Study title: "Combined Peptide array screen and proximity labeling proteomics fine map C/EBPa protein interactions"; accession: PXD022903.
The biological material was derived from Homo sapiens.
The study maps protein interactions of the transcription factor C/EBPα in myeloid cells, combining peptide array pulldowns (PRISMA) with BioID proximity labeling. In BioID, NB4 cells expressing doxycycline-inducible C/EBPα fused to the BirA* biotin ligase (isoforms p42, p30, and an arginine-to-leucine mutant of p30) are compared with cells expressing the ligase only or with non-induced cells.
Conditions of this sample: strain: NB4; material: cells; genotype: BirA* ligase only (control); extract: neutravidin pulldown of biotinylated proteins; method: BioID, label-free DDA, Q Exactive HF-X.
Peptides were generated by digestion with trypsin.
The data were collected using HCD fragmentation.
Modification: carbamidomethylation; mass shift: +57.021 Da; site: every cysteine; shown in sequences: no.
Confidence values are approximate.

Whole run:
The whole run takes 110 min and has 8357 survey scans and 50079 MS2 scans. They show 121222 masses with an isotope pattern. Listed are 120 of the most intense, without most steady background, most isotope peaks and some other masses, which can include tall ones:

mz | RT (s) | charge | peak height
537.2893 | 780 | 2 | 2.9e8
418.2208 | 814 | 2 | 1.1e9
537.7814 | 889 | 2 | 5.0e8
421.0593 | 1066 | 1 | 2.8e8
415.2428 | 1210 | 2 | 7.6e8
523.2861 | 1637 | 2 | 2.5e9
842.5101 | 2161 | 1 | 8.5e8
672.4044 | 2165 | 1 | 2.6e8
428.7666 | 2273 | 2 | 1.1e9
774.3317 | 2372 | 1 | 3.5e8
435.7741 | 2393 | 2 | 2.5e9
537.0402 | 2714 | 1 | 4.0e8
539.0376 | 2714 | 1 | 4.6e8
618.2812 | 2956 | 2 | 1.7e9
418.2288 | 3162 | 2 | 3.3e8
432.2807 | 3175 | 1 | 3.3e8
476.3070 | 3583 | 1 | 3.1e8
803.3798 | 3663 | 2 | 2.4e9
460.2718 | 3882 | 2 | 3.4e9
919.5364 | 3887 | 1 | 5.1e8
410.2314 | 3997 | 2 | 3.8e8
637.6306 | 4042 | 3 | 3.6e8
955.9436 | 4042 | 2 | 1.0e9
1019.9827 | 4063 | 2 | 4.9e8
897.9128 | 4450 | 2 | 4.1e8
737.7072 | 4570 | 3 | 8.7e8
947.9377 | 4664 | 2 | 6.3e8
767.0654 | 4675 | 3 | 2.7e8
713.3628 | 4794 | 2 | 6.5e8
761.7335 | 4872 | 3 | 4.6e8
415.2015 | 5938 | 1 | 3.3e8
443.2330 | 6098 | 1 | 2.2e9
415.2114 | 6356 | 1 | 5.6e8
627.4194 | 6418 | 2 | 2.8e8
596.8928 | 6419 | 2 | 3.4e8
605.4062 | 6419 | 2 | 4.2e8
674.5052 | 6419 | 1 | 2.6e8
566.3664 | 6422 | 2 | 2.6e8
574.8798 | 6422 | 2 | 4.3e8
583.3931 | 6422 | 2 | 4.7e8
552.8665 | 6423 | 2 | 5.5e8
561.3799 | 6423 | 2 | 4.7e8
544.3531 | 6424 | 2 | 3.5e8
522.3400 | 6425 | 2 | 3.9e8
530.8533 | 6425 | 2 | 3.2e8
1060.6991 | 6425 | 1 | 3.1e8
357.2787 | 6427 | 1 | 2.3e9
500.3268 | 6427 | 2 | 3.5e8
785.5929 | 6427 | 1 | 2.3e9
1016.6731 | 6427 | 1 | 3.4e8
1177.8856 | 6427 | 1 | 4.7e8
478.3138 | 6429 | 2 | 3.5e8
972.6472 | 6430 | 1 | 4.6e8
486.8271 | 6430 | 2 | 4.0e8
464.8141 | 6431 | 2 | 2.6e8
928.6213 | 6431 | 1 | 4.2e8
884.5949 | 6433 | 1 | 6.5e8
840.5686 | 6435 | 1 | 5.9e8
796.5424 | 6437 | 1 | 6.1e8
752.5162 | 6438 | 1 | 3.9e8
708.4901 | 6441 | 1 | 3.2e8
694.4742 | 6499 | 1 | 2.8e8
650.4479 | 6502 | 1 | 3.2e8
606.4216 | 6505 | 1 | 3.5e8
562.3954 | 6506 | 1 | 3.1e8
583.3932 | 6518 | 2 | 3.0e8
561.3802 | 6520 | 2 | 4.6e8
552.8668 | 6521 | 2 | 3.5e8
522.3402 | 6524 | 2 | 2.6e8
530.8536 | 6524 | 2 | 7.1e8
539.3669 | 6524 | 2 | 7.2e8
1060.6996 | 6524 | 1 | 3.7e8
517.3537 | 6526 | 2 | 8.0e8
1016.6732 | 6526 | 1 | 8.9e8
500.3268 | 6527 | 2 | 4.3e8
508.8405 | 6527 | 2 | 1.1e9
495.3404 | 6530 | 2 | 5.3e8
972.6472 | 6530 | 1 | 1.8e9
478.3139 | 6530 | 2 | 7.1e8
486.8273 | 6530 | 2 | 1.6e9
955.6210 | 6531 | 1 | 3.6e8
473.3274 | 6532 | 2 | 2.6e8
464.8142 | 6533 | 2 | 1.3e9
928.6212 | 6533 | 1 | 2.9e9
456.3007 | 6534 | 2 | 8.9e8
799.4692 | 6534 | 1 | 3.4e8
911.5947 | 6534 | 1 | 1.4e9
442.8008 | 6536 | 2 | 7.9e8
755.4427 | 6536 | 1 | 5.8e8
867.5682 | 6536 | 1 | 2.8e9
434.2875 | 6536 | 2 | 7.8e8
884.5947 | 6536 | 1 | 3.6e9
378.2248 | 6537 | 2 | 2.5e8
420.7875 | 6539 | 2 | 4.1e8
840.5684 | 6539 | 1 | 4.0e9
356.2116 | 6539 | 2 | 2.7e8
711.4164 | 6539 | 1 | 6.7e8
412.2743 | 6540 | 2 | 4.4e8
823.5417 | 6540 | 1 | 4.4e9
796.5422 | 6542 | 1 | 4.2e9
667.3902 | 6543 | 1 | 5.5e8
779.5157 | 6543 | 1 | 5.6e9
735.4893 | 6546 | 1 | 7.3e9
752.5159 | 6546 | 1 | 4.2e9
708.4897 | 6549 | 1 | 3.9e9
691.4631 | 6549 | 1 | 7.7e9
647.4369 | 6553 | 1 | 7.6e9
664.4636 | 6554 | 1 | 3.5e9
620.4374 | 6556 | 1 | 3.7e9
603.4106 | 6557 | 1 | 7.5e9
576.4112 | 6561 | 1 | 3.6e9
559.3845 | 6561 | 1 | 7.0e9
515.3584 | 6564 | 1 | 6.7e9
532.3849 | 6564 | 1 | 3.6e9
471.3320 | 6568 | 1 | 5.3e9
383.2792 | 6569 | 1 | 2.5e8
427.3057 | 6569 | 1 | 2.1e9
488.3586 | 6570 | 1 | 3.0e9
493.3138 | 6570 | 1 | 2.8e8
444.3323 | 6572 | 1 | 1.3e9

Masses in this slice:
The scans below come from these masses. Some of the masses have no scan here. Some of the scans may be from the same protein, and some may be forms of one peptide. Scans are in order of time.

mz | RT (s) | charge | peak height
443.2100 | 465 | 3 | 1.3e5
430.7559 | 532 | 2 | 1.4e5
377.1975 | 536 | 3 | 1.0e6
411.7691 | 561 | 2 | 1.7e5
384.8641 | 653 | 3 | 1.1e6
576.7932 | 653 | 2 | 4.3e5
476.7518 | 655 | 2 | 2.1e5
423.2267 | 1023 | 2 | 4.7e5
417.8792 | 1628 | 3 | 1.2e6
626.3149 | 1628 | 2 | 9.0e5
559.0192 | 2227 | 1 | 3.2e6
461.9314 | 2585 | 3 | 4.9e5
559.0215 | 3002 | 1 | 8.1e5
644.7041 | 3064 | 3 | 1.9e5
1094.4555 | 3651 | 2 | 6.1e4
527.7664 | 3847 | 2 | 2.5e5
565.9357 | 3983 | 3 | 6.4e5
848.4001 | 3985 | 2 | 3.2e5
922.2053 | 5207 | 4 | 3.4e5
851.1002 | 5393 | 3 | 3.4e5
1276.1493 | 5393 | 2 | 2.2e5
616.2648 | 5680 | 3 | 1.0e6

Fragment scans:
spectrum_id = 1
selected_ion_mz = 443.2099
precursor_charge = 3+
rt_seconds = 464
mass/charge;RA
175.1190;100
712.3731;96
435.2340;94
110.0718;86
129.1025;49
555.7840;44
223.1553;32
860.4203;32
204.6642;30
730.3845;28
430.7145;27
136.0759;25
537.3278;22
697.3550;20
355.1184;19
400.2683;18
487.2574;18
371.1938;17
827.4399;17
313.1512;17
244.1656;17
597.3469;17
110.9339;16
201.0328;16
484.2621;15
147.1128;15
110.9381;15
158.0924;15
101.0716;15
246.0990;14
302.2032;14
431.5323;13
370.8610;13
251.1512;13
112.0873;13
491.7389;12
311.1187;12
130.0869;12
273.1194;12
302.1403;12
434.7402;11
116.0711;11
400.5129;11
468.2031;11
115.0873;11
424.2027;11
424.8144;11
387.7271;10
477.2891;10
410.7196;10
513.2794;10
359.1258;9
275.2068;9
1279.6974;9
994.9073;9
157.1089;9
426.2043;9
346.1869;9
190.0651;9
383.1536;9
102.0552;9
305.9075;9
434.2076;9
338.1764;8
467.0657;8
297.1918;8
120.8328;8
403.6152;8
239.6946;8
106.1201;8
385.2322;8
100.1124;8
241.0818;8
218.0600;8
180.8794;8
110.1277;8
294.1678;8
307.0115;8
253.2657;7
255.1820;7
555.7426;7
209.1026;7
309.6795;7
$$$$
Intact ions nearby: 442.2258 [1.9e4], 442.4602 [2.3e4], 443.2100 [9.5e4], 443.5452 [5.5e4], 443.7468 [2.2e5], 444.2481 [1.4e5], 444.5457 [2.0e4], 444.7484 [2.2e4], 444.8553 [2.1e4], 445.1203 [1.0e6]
Sequence: GCHIYCHRPK - high
Fragment annotation: immonium H (110.0718) | immonium R-NH3 (112.0873) | y1-H2O (129.1025) | y1-NH3 (130.0869) | immonium Y (136.0759) | y1 (147.1128) | a2 (190.0651) | b2 (218.0600) | y2 (244.1656) | b3 (355.1184) | y8³⁺ (370.8610) | y8³⁺ 13C (371.1938) | y3 (400.2683) | y9³⁺ (424.2027) | y6²⁺ (430.7145) | b4 (468.2031) | y7²⁺ (487.2574) | y4 (537.3278) | y8²⁺ (555.7840) | y5 (697.3550) | y6 (860.4203)

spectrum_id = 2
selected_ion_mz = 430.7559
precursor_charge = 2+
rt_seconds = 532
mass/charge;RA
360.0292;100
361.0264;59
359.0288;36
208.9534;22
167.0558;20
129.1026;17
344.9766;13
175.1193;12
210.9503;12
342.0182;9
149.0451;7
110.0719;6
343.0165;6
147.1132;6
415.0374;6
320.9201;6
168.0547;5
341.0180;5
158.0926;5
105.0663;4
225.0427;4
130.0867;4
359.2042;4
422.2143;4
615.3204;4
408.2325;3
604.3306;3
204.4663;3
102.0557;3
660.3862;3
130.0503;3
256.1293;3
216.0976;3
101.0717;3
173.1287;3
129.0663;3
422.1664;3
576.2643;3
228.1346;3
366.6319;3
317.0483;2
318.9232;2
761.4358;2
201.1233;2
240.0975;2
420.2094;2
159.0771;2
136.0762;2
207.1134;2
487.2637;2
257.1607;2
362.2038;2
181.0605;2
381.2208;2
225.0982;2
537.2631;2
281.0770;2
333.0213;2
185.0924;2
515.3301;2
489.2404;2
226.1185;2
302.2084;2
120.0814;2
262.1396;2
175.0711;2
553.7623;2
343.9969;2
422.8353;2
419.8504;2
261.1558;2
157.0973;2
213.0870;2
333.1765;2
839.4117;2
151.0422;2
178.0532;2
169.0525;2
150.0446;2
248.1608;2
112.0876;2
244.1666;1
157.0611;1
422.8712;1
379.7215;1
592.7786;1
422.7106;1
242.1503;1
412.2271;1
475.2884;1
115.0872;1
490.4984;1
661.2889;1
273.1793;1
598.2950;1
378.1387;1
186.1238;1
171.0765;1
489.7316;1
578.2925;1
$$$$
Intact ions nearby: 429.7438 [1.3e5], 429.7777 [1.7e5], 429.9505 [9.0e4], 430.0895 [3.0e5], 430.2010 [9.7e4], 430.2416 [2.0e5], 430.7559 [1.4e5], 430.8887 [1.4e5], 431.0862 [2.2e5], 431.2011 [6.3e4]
Sequence: VTM[Oxidation]LRPK - fairly high
Fragment annotation: immonium R-NH3 (112.0876) | y1-H2O (129.1026) | y1-NH3 (130.0867) | y1 (147.1132) | a2 (173.1287) | b2 (201.1233) | y2 (244.1666) | y6²⁺ (381.2208) | y5 (660.3862) | y6 (761.4358)

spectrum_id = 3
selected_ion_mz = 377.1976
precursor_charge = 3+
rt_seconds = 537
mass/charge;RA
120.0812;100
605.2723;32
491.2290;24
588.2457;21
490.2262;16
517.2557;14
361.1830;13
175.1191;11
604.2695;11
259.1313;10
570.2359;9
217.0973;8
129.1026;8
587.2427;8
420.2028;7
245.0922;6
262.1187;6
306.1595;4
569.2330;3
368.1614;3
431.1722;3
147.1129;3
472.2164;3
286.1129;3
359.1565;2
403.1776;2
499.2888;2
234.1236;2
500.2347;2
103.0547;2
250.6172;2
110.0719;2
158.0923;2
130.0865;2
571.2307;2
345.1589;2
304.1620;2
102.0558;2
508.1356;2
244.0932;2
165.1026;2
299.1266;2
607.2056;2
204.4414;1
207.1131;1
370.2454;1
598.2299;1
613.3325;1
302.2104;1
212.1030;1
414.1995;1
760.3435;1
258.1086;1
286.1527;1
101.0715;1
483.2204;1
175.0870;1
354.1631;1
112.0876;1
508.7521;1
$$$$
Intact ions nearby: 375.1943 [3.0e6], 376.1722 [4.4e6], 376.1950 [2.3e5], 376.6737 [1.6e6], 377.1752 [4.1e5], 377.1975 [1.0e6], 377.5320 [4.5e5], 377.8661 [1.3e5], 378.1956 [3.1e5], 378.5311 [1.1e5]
Sequence: LKQENPNMR - high
Fragment annotation: immonium Q (101.0715) | immonium E (102.0558) | immonium R-NH3 (112.0876) | y1-NH3 (158.0923) | y1 (175.1191) | y4-NH3²⁺ (250.6172) | y4²⁺ (259.1313) | y2 (306.1595) | b3 (370.2454) | y3-NH3 (403.1776) | y3 (420.2028) | b4 (499.2888) | y4-NH3 (500.2347) | y8²⁺ (508.7521) | y4 (517.2557) | b5 (613.3325) | y6 (760.3435)

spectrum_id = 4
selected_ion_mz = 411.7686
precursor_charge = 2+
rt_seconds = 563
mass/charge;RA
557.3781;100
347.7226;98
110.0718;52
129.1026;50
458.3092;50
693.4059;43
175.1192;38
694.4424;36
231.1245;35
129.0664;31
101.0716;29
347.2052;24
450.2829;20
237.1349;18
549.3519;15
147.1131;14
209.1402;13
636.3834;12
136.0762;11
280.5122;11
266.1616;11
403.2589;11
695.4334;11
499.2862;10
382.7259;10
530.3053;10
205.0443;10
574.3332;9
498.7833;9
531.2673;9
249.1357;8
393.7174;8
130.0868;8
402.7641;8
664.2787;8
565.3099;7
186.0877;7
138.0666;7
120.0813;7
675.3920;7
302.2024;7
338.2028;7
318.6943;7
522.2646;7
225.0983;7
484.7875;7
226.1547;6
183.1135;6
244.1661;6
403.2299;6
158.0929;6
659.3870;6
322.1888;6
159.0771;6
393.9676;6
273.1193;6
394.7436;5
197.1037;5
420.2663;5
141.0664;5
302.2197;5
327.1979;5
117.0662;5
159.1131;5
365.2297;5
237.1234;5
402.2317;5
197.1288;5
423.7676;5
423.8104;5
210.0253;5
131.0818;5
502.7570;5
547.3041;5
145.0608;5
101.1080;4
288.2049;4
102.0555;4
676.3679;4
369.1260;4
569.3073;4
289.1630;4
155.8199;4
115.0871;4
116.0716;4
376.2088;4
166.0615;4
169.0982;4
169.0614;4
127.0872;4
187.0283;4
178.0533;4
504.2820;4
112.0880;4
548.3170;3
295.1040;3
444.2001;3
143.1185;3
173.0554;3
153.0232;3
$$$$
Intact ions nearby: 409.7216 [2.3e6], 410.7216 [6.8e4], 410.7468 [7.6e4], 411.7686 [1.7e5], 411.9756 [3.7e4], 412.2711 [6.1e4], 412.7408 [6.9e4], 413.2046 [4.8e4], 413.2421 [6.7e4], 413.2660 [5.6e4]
Sequence: KHVGLLR - high
Fragment annotation: a1 (101.1080) | immonium H (110.0718) | immonium R-NH3 (112.0880) | y1-NH3 (158.0929) | y1 (175.1192) | b2-NH3 (249.1357) | b2 (266.1616) | y2 (288.2049) | y6²⁺ (347.7226) | b3 (365.2297) | precursor-H2O²⁺ (402.7641) | precursor-NH3²⁺ (403.2589) | y4 (458.3092) | y5 (557.3781) | y6 (694.4424)

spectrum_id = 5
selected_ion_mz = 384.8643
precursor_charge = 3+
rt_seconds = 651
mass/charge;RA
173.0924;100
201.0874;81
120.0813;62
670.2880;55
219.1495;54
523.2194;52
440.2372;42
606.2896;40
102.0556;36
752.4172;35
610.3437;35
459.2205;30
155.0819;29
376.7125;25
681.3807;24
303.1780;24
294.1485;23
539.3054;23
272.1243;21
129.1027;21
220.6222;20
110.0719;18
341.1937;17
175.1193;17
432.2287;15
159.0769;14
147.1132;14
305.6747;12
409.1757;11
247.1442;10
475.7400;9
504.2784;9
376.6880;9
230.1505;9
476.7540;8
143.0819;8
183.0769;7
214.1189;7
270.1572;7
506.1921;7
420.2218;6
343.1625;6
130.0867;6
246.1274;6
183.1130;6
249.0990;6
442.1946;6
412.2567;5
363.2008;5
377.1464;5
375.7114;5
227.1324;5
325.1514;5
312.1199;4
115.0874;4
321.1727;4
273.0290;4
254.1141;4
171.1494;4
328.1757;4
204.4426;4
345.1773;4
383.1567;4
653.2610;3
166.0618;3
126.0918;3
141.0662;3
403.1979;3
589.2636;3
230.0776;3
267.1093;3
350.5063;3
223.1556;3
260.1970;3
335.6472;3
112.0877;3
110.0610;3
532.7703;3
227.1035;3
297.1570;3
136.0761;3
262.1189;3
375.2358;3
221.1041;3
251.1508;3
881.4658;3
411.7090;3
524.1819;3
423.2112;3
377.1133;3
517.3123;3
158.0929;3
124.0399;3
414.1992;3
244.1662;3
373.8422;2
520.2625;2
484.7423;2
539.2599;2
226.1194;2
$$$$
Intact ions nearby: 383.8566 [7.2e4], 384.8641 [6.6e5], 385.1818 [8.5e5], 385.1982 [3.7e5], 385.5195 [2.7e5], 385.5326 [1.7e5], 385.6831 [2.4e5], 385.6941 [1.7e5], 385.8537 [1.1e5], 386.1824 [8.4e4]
Sequence: AEAEAAAVHGAR - high
Fragment annotation: immonium E (102.0556) | immonium H (110.0719) | immonium R-NH3 (112.0877) | int. AA-CO (115.0874) | int. AA (143.0819) | y1-NH3 (158.0929) | a2 (173.0924) | y1 (175.1193) | b2-H2O (183.0769) | b2 (201.0874) | int. AAA (214.1189) | y4²⁺ (220.6222) | b3-H2O (254.1141) | y5²⁺ (270.1572) | b3 (272.1243) | y3 (303.1780) | y6²⁺ (305.6747) | y7²⁺ (341.1937) | int. AEAA (343.1625) | y8²⁺ (376.7125) | b4-H2O (383.1567) | y4-NH3 (423.2112) | y9-H2O²⁺ (432.2287) | y4 (440.2372) | y10²⁺ (476.7540) | y5 (539.3054) | y6 (610.3437) | y7 (681.3807) | y8 (752.4172) | y9 (881.4658)

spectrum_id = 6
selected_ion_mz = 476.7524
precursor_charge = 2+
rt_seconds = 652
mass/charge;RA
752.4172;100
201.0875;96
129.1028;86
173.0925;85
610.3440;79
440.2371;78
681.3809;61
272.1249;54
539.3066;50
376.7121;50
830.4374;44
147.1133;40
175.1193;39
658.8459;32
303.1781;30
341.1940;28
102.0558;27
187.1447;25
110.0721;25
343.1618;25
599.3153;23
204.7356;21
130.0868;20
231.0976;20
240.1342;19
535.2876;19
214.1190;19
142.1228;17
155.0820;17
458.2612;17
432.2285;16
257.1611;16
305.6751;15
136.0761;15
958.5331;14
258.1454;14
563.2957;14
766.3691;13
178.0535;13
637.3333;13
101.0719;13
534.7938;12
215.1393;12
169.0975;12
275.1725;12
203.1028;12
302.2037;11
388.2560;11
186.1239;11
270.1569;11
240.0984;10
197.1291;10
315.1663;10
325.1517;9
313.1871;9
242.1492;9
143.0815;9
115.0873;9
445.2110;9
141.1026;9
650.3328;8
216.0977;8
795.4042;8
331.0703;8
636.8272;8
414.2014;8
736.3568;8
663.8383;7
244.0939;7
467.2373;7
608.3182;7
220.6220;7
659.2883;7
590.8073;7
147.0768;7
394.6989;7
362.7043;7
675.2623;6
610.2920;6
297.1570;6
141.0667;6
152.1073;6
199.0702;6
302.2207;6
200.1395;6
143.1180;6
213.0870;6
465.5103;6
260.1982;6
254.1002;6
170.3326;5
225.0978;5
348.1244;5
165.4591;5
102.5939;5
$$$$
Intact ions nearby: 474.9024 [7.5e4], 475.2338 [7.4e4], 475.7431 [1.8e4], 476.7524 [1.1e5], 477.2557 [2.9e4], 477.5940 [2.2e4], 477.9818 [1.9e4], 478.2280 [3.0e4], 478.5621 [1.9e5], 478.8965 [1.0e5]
Compared with scan 5, the neutral mass is about 200.08 Da lighter. Recurring here: scan 5's y5, y5²⁺, y6, y6²⁺, y7, y7²⁺, y8 and y8²⁺.
Sequence: AEAAAVHGAR - high
Fragment annotation: immonium E (102.0558) | immonium H (110.0721) | int. AA-CO (115.0873) | int. AA (143.0815) | a2 (173.0925) | y1 (175.1193) | b2 (201.0875) | int. AAA (214.1190) | int. AAV (242.1492) | y5²⁺ (270.1569) | b3 (272.1249) | y3 (303.1781) | y6²⁺ (305.6751) | int. AAAV (313.1871) | a4 (315.1663) | b4-H2O (325.1517) | y7²⁺ (341.1940) | b4 (343.1618) | y8²⁺ (376.7121) | b5 (414.2014) | y9-H2O²⁺ (432.2285) | y4 (440.2371) | y5 (539.3066) | y6 (610.3440) | b7 (650.3328) | y7 (681.3809) | y8 (752.4172)

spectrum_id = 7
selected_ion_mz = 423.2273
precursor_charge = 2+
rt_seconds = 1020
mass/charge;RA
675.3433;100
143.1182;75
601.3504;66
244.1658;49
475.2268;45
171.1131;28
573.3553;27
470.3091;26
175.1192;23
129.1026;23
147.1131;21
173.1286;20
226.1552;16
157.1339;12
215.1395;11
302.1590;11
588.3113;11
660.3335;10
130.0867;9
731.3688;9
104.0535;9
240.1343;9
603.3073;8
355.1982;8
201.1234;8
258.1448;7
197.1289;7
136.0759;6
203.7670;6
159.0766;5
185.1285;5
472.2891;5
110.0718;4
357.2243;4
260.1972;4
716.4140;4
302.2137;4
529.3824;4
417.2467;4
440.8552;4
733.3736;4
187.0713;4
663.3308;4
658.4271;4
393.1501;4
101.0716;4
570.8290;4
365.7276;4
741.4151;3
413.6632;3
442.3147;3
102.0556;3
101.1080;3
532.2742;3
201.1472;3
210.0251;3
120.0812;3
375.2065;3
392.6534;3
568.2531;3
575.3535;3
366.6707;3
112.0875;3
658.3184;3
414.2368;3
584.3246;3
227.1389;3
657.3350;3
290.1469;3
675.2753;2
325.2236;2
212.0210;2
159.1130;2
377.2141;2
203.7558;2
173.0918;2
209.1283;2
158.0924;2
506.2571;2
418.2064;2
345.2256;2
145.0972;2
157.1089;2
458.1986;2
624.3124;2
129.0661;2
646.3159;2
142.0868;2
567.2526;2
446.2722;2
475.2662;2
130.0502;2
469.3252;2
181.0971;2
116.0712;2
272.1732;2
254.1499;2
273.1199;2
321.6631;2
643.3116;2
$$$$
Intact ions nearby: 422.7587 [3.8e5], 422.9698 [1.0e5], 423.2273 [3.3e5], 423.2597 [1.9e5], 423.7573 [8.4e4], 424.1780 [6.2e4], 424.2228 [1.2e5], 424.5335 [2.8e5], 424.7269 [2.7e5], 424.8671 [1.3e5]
Sequence: AVSLGQDR - high
Fragment annotation: immonium Q (101.0716) | immonium R-NH3 (112.0875) | a2 (143.1182) | y1-H2O (157.1089) | y1-NH3 (158.0924) | b2 (171.1131) | y1 (175.1192) | b3-H2O (240.1343) | b3 (258.1448) | y2-NH3 (273.1199) | y2 (290.1469) | y3 (418.2064) | y4-NH3 (458.1986) | y4 (475.2268) | y5 (588.3113) | y6-H2O (657.3350) | y6-NH3 (658.3184) | y6 (675.3433)
Probable second peptide in the scan: RVTIMPK/2 at m/z 422.76, with y1 (147.1131) | y2 (244.1658) | b3 (357.2243) | y3 (375.2065) | b4 (470.3091) | b5 (601.3504)

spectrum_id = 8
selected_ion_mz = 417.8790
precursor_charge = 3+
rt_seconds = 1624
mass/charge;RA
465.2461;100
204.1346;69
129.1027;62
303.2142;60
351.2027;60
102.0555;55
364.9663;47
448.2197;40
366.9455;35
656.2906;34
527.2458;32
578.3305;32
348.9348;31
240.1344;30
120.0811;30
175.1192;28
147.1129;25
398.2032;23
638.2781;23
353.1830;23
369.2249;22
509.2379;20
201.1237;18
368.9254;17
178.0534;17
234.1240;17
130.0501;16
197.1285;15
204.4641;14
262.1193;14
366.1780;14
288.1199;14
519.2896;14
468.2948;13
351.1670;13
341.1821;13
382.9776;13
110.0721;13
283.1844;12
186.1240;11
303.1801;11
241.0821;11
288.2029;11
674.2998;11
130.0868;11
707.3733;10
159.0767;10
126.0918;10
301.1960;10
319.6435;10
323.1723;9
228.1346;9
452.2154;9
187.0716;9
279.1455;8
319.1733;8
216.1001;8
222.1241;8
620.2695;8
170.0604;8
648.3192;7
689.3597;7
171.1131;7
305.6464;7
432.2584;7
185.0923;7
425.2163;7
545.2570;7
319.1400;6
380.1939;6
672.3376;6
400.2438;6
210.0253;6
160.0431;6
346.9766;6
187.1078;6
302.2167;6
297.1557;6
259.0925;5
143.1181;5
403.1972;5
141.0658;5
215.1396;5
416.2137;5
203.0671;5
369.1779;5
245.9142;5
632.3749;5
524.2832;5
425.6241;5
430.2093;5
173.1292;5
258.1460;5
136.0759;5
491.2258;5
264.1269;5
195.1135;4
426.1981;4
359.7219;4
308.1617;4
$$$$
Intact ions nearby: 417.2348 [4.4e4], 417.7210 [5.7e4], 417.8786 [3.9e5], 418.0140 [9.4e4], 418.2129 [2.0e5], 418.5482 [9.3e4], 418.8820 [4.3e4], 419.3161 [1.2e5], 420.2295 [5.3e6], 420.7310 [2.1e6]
Sequence: EKTGEEINFGK - high
Fragment annotation: a1 (102.0555) | immonium F (120.0811) | y1-H2O (129.1027) | y1-NH3 (130.0868) | y1 (147.1129) | y2-H2O (186.1240) | y2-NH3 (187.1078) | y2 (204.1346) | b2-H2O (240.1344) | b2 (258.1460) | b5-H2O²⁺ (264.1269) | int. TGE (288.1199) | int. NFG (319.1400) | b3-H2O (341.1821) | y3 (351.2027) | b4-H2O (398.2032) | b4 (416.2137) | y4-NH3 (448.2197) | y4 (465.2461) | b5-H2O (527.2458) | b5 (545.2570) | y5 (578.3305) | b6-H2O (656.2906) | b6 (674.2998) | y6-H2O (689.3597) | y6 (707.3733)

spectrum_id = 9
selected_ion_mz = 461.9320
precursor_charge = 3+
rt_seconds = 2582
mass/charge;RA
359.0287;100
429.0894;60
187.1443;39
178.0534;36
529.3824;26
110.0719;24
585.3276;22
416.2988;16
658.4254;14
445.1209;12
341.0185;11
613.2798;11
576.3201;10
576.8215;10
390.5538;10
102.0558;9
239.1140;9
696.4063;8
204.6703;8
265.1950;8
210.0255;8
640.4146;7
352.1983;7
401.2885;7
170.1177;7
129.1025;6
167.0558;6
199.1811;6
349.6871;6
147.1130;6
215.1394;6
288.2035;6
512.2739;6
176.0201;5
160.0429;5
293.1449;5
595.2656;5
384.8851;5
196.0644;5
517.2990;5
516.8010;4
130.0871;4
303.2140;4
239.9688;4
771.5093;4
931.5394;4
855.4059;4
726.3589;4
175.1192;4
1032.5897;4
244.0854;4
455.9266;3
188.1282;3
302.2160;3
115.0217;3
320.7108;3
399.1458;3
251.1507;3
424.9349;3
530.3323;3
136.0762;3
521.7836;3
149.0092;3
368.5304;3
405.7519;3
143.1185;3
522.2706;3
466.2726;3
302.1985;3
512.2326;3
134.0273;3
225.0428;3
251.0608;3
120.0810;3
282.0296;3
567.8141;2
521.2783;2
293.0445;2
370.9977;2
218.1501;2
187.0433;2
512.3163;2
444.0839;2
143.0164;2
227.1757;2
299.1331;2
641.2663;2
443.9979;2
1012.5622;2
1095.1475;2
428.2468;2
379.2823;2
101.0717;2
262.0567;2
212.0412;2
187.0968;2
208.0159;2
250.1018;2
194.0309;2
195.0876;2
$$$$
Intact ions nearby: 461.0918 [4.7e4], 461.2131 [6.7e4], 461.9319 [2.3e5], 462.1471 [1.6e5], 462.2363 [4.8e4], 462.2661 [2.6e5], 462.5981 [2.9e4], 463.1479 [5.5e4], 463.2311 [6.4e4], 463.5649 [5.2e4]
Sequence: TLHTCLELLRK - high
Fragment annotation: immonium E (102.0558) | immonium H (110.0719) | y1-H2O (129.1025) | y1-NH3 (130.0871) | y1 (147.1130) | a2 (187.1443) | b2 (215.1394) | y4²⁺ (265.1950) | y2 (303.2140) | y5-H2O²⁺ (320.7108) | b3 (352.1983) | y9³⁺ (390.5538) | int. HTC (399.1458) | y3 (416.2988) | y10³⁺ (428.2468) | precursor-H2O³⁺ (455.9266) | y7²⁺ (466.2726) | int. LHTC (512.2326) | int. ELLR (512.3163) | y8²⁺ (516.8010) | y8²⁺ 13C (517.2990) | y4 (529.3824) | y9-H2O²⁺ (576.3201) | y9-H2O²⁺ 13C (576.8215) | y9²⁺ (585.3276) | b5-H2O (595.2656) | b5 (613.2798) | y5-H2O (640.4146) | y5 (658.4254) | b6 (726.3589) | y6 (771.5093) | b7 (855.4059) | y7 (931.5394) | y8 (1032.5897)

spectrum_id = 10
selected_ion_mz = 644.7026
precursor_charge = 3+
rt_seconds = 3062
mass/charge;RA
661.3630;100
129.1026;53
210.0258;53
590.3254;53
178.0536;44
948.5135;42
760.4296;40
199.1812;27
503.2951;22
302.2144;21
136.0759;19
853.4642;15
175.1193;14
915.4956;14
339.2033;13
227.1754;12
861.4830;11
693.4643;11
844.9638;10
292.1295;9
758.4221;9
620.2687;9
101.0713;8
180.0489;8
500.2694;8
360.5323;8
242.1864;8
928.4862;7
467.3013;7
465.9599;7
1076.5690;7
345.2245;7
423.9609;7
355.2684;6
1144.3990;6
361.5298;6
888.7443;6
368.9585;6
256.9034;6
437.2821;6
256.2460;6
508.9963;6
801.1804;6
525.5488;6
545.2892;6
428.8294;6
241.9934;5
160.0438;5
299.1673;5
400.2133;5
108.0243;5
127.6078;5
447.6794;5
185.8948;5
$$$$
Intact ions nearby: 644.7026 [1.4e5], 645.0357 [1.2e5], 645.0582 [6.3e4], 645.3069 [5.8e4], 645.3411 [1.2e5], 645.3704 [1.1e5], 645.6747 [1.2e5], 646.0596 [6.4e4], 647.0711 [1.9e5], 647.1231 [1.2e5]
Sequence: IIKPLQYQSTVASGTVAR - high
Fragment annotation: immonium Q (101.0713) | immonium Y (136.0759) | y1 (175.1193) | a2 (199.1812) | b2 (227.1754) | int. IK (242.1864) | int. QY (292.1295) | int. PLQ (339.2033) | y3 (345.2245) | b3 (355.2684) | int. KPLQ (467.3013) | y5 (503.2951) | y6 (590.3254) | y7 (661.3630) | b6 (693.4643) | y8 (760.4296) | y16²⁺ (853.4642) | y9 (861.4830) | y10 (948.5135) | y11 (1076.5690)

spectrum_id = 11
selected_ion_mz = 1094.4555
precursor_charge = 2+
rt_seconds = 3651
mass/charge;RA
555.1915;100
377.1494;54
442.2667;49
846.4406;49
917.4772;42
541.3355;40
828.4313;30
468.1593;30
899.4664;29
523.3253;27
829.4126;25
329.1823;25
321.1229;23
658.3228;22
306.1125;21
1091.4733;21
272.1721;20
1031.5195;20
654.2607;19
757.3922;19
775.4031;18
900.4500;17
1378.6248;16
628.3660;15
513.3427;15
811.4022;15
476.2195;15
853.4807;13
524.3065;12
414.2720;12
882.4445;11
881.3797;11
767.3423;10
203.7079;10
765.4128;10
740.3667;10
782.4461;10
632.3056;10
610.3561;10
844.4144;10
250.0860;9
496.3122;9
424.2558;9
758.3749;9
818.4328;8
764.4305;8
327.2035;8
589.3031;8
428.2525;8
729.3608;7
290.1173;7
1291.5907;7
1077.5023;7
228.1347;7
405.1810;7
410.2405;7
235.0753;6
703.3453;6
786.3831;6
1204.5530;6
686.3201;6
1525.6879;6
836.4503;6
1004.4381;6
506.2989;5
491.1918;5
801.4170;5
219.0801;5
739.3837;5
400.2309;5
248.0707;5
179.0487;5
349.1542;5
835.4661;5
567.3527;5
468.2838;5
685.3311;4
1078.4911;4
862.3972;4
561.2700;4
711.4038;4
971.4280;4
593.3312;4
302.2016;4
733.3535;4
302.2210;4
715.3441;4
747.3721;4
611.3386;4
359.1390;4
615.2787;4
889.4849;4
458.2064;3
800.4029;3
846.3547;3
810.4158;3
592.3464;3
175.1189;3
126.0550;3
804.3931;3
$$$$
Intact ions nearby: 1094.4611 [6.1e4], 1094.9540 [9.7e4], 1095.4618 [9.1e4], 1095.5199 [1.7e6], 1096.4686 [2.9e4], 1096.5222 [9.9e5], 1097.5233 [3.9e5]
Sequence: SCCGPTFSSLSCGGGCLQPR - fairly high
Fragment annotation: y1 (175.1189) | b2 (248.0707) | y2 (272.1721) | y3 (400.2309) | y8 (844.4144) | y16²⁺ (862.3972) | y9 (1004.4381) | y10 (1091.4733) | y11 (1204.5530) | y12 (1291.5907) | y13 (1378.6248) | y14 (1525.6879)

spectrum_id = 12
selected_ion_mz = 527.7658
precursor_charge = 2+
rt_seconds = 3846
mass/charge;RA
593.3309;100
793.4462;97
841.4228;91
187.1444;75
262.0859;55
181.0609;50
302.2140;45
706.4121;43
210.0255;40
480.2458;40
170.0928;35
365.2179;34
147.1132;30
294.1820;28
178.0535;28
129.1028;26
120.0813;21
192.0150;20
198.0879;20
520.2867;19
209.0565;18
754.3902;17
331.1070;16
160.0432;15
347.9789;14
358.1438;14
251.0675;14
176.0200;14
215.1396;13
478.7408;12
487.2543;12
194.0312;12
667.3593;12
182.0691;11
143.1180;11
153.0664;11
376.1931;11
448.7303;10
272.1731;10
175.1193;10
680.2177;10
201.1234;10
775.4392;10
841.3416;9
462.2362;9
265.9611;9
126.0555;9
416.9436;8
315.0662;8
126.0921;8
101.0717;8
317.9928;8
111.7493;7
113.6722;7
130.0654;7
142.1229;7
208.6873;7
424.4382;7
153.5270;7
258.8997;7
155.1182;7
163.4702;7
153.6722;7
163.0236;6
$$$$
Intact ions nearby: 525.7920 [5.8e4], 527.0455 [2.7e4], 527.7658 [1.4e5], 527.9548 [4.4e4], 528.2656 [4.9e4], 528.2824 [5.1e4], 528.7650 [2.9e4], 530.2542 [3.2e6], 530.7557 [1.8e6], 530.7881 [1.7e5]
Sequence: NM[Oxidation]SIIDAFK - high
Fragment annotation: immonium F (120.0813) | y1-H2O (129.1028) | y1 (147.1132) | b2-CH4SO (198.0879) | b2 (262.0859) | y2 (294.1820) | b3-H2O (331.1070) | y3 (365.2179) | y4-H2O (462.2362) | y4 (480.2458) | y5 (593.3309) | y6 (706.4121) | y7-H2O (775.4392) | y7 (793.4462)

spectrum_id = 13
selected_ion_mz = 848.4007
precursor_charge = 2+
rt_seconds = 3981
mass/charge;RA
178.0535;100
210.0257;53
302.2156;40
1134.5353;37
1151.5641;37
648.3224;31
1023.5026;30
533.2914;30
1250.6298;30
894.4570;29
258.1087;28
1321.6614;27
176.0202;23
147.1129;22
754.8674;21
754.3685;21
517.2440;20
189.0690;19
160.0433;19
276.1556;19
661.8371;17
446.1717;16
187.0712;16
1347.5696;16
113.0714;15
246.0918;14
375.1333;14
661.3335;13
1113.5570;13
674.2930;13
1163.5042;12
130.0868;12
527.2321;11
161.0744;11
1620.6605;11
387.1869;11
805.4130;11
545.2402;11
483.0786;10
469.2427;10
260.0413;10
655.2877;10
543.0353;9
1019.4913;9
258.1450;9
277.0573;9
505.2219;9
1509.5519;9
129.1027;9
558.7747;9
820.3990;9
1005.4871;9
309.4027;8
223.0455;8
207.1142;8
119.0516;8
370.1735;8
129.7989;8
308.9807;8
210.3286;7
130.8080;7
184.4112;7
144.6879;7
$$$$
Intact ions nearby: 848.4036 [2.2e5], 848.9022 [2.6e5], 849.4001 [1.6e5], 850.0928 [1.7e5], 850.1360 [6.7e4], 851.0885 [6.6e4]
Sequence: GMGEAVQEFVDKEEK - high
Fragment annotation: y1-H2O (129.1027) | y1-NH3 (130.0868) | y1 (147.1129) | a2 (161.0744) | int. GE (187.0712) | b2 (189.0690) | b3 (246.0918) | int. QE (258.1087) | y2-H2O (258.1450) | y2 (276.1556) | b4 (375.1333) | y3-H2O (387.1869) | b5 (446.1717) | a6 (517.2440) | b6-H2O (527.2321) | y4 (533.2914) | b6 (545.2402) | y5 (648.3224) | b7-H2O (655.2877) | y11²⁺ (661.3335) | y11²⁺ 13C (661.8371) | y13²⁺ (754.3685) | y13²⁺ 13C (754.8674) | y7 (894.4570) | y8-H2O (1005.4871) | y8 (1023.5026) | y9-NH3 (1134.5353) | y9 (1151.5641) | b11 (1163.5042) | y10 (1250.6298) | y11 (1321.6614)

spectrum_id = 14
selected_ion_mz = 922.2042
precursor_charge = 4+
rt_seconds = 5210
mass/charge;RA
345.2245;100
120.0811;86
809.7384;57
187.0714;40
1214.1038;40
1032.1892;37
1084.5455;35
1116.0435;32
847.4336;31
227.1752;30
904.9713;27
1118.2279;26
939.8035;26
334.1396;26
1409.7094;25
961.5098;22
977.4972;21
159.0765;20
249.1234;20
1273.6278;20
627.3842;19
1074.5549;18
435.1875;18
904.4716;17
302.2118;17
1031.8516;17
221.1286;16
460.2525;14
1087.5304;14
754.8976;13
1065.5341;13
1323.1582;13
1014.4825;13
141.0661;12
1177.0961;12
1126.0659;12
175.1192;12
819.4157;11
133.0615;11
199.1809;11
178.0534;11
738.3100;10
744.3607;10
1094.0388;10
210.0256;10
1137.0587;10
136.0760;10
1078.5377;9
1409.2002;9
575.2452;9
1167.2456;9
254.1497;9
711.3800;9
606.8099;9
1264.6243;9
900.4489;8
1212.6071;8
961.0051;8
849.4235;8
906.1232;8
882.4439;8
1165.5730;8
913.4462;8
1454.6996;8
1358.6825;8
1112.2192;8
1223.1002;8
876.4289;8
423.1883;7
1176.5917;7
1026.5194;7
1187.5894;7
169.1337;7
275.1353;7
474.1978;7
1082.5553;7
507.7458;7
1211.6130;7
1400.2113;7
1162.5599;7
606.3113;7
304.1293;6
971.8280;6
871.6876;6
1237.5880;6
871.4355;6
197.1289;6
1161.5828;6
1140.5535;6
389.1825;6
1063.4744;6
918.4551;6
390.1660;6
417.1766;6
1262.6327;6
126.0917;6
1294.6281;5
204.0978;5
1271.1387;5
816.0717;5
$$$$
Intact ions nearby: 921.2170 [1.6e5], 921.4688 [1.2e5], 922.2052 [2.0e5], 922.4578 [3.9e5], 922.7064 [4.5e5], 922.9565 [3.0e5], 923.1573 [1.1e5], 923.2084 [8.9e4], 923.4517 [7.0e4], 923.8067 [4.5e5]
Sequence: not identified

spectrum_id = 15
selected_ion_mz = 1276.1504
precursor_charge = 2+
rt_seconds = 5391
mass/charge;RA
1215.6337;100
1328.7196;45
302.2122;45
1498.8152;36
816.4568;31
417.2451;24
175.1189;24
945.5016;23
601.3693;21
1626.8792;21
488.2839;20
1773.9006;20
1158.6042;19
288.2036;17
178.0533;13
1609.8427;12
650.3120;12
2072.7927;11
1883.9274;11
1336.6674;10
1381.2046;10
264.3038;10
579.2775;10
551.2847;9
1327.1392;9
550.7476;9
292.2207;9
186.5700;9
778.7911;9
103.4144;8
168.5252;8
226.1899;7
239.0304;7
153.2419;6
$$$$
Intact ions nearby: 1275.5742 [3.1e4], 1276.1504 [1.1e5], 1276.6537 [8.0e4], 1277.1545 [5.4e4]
Sequence: YSSQLAQM[Oxidation]QGLIGNVESQLAEIR - high
Fragment annotation: y1 (175.1189) | y2 (288.2036) | y3 (417.2451) | y4 (488.2839) | a5 (551.2847) | b5 (579.2775) | y5 (601.3693) | b6 (650.3120) | y7 (816.4568) | y8 (945.5016) | y10 (1158.6042) | y11 (1215.6337) | y12 (1328.7196) | b12 (1336.6674) | y14 (1498.8152) | y15-NH3 (1609.8427) | y15 (1626.8792) | y16 (1773.9006)

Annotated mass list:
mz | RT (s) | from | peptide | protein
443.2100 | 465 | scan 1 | GCHIYCHRPK | BAZ2A
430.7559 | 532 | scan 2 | VTM[Oxidation]LRPK | MRE11
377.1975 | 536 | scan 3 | LKQENPNMR | CCDC124
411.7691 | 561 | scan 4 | KHVGLLR | MRE11
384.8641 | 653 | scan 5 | AEAEAAAVHGAR | RBM26
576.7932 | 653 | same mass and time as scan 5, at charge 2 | AEAEAAAVHGAR | RBM26
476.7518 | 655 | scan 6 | AEAAAVHGAR | RBM26
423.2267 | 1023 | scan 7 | AVSLGQDR | BAZ2A
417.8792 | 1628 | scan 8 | EKTGEEINFGK | MRE11
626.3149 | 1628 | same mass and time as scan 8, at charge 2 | EKTGEEINFGK | MRE11
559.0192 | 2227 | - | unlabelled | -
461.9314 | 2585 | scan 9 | TLHTCLELLRK | MRE11
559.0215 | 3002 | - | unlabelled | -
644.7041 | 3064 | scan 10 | IIKPLQYQSTVASGTVAR | GNL2
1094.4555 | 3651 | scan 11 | SCCGPTFSSLSCGGGCLQPR | -
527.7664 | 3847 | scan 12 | NM[Oxidation]SIIDAFK | MRE11
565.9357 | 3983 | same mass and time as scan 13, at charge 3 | GMGEAVQEFVDKEEK | MRE11
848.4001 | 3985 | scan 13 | GMGEAVQEFVDKEEK | MRE11
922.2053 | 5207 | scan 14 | unlabelled | -
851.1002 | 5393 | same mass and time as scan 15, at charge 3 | YSSQLAQM[Oxidation]QGLIGNVESQLAEIR | -
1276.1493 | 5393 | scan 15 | YSSQLAQM[Oxidation]QGLIGNVESQLAEIR | -
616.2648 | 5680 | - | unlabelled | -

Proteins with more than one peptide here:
- Scans 1 and 7: 2 peptides of Bromodomain adjacent to zinc finger domain protein 2A (BAZ2A, Q9UIF9). These scans cover residues 1113-1120 and 1700-1709 of its 1905 residues.
- Scans 2, 4, 8, 9, 12 and 13: 6 peptides of Double-strand break repair protein MRE11 (MRE11, P49959). These scans cover residues 71-81, 198-204, 282-288, 406-416, 453-467 and 617-625 of its 708 residues.
- Scans 5 and 6: 2 peptides of RNA-binding protein 26 (RBM26, Q5T8P6). These scans cover residues 936-947 of its 1007 residues.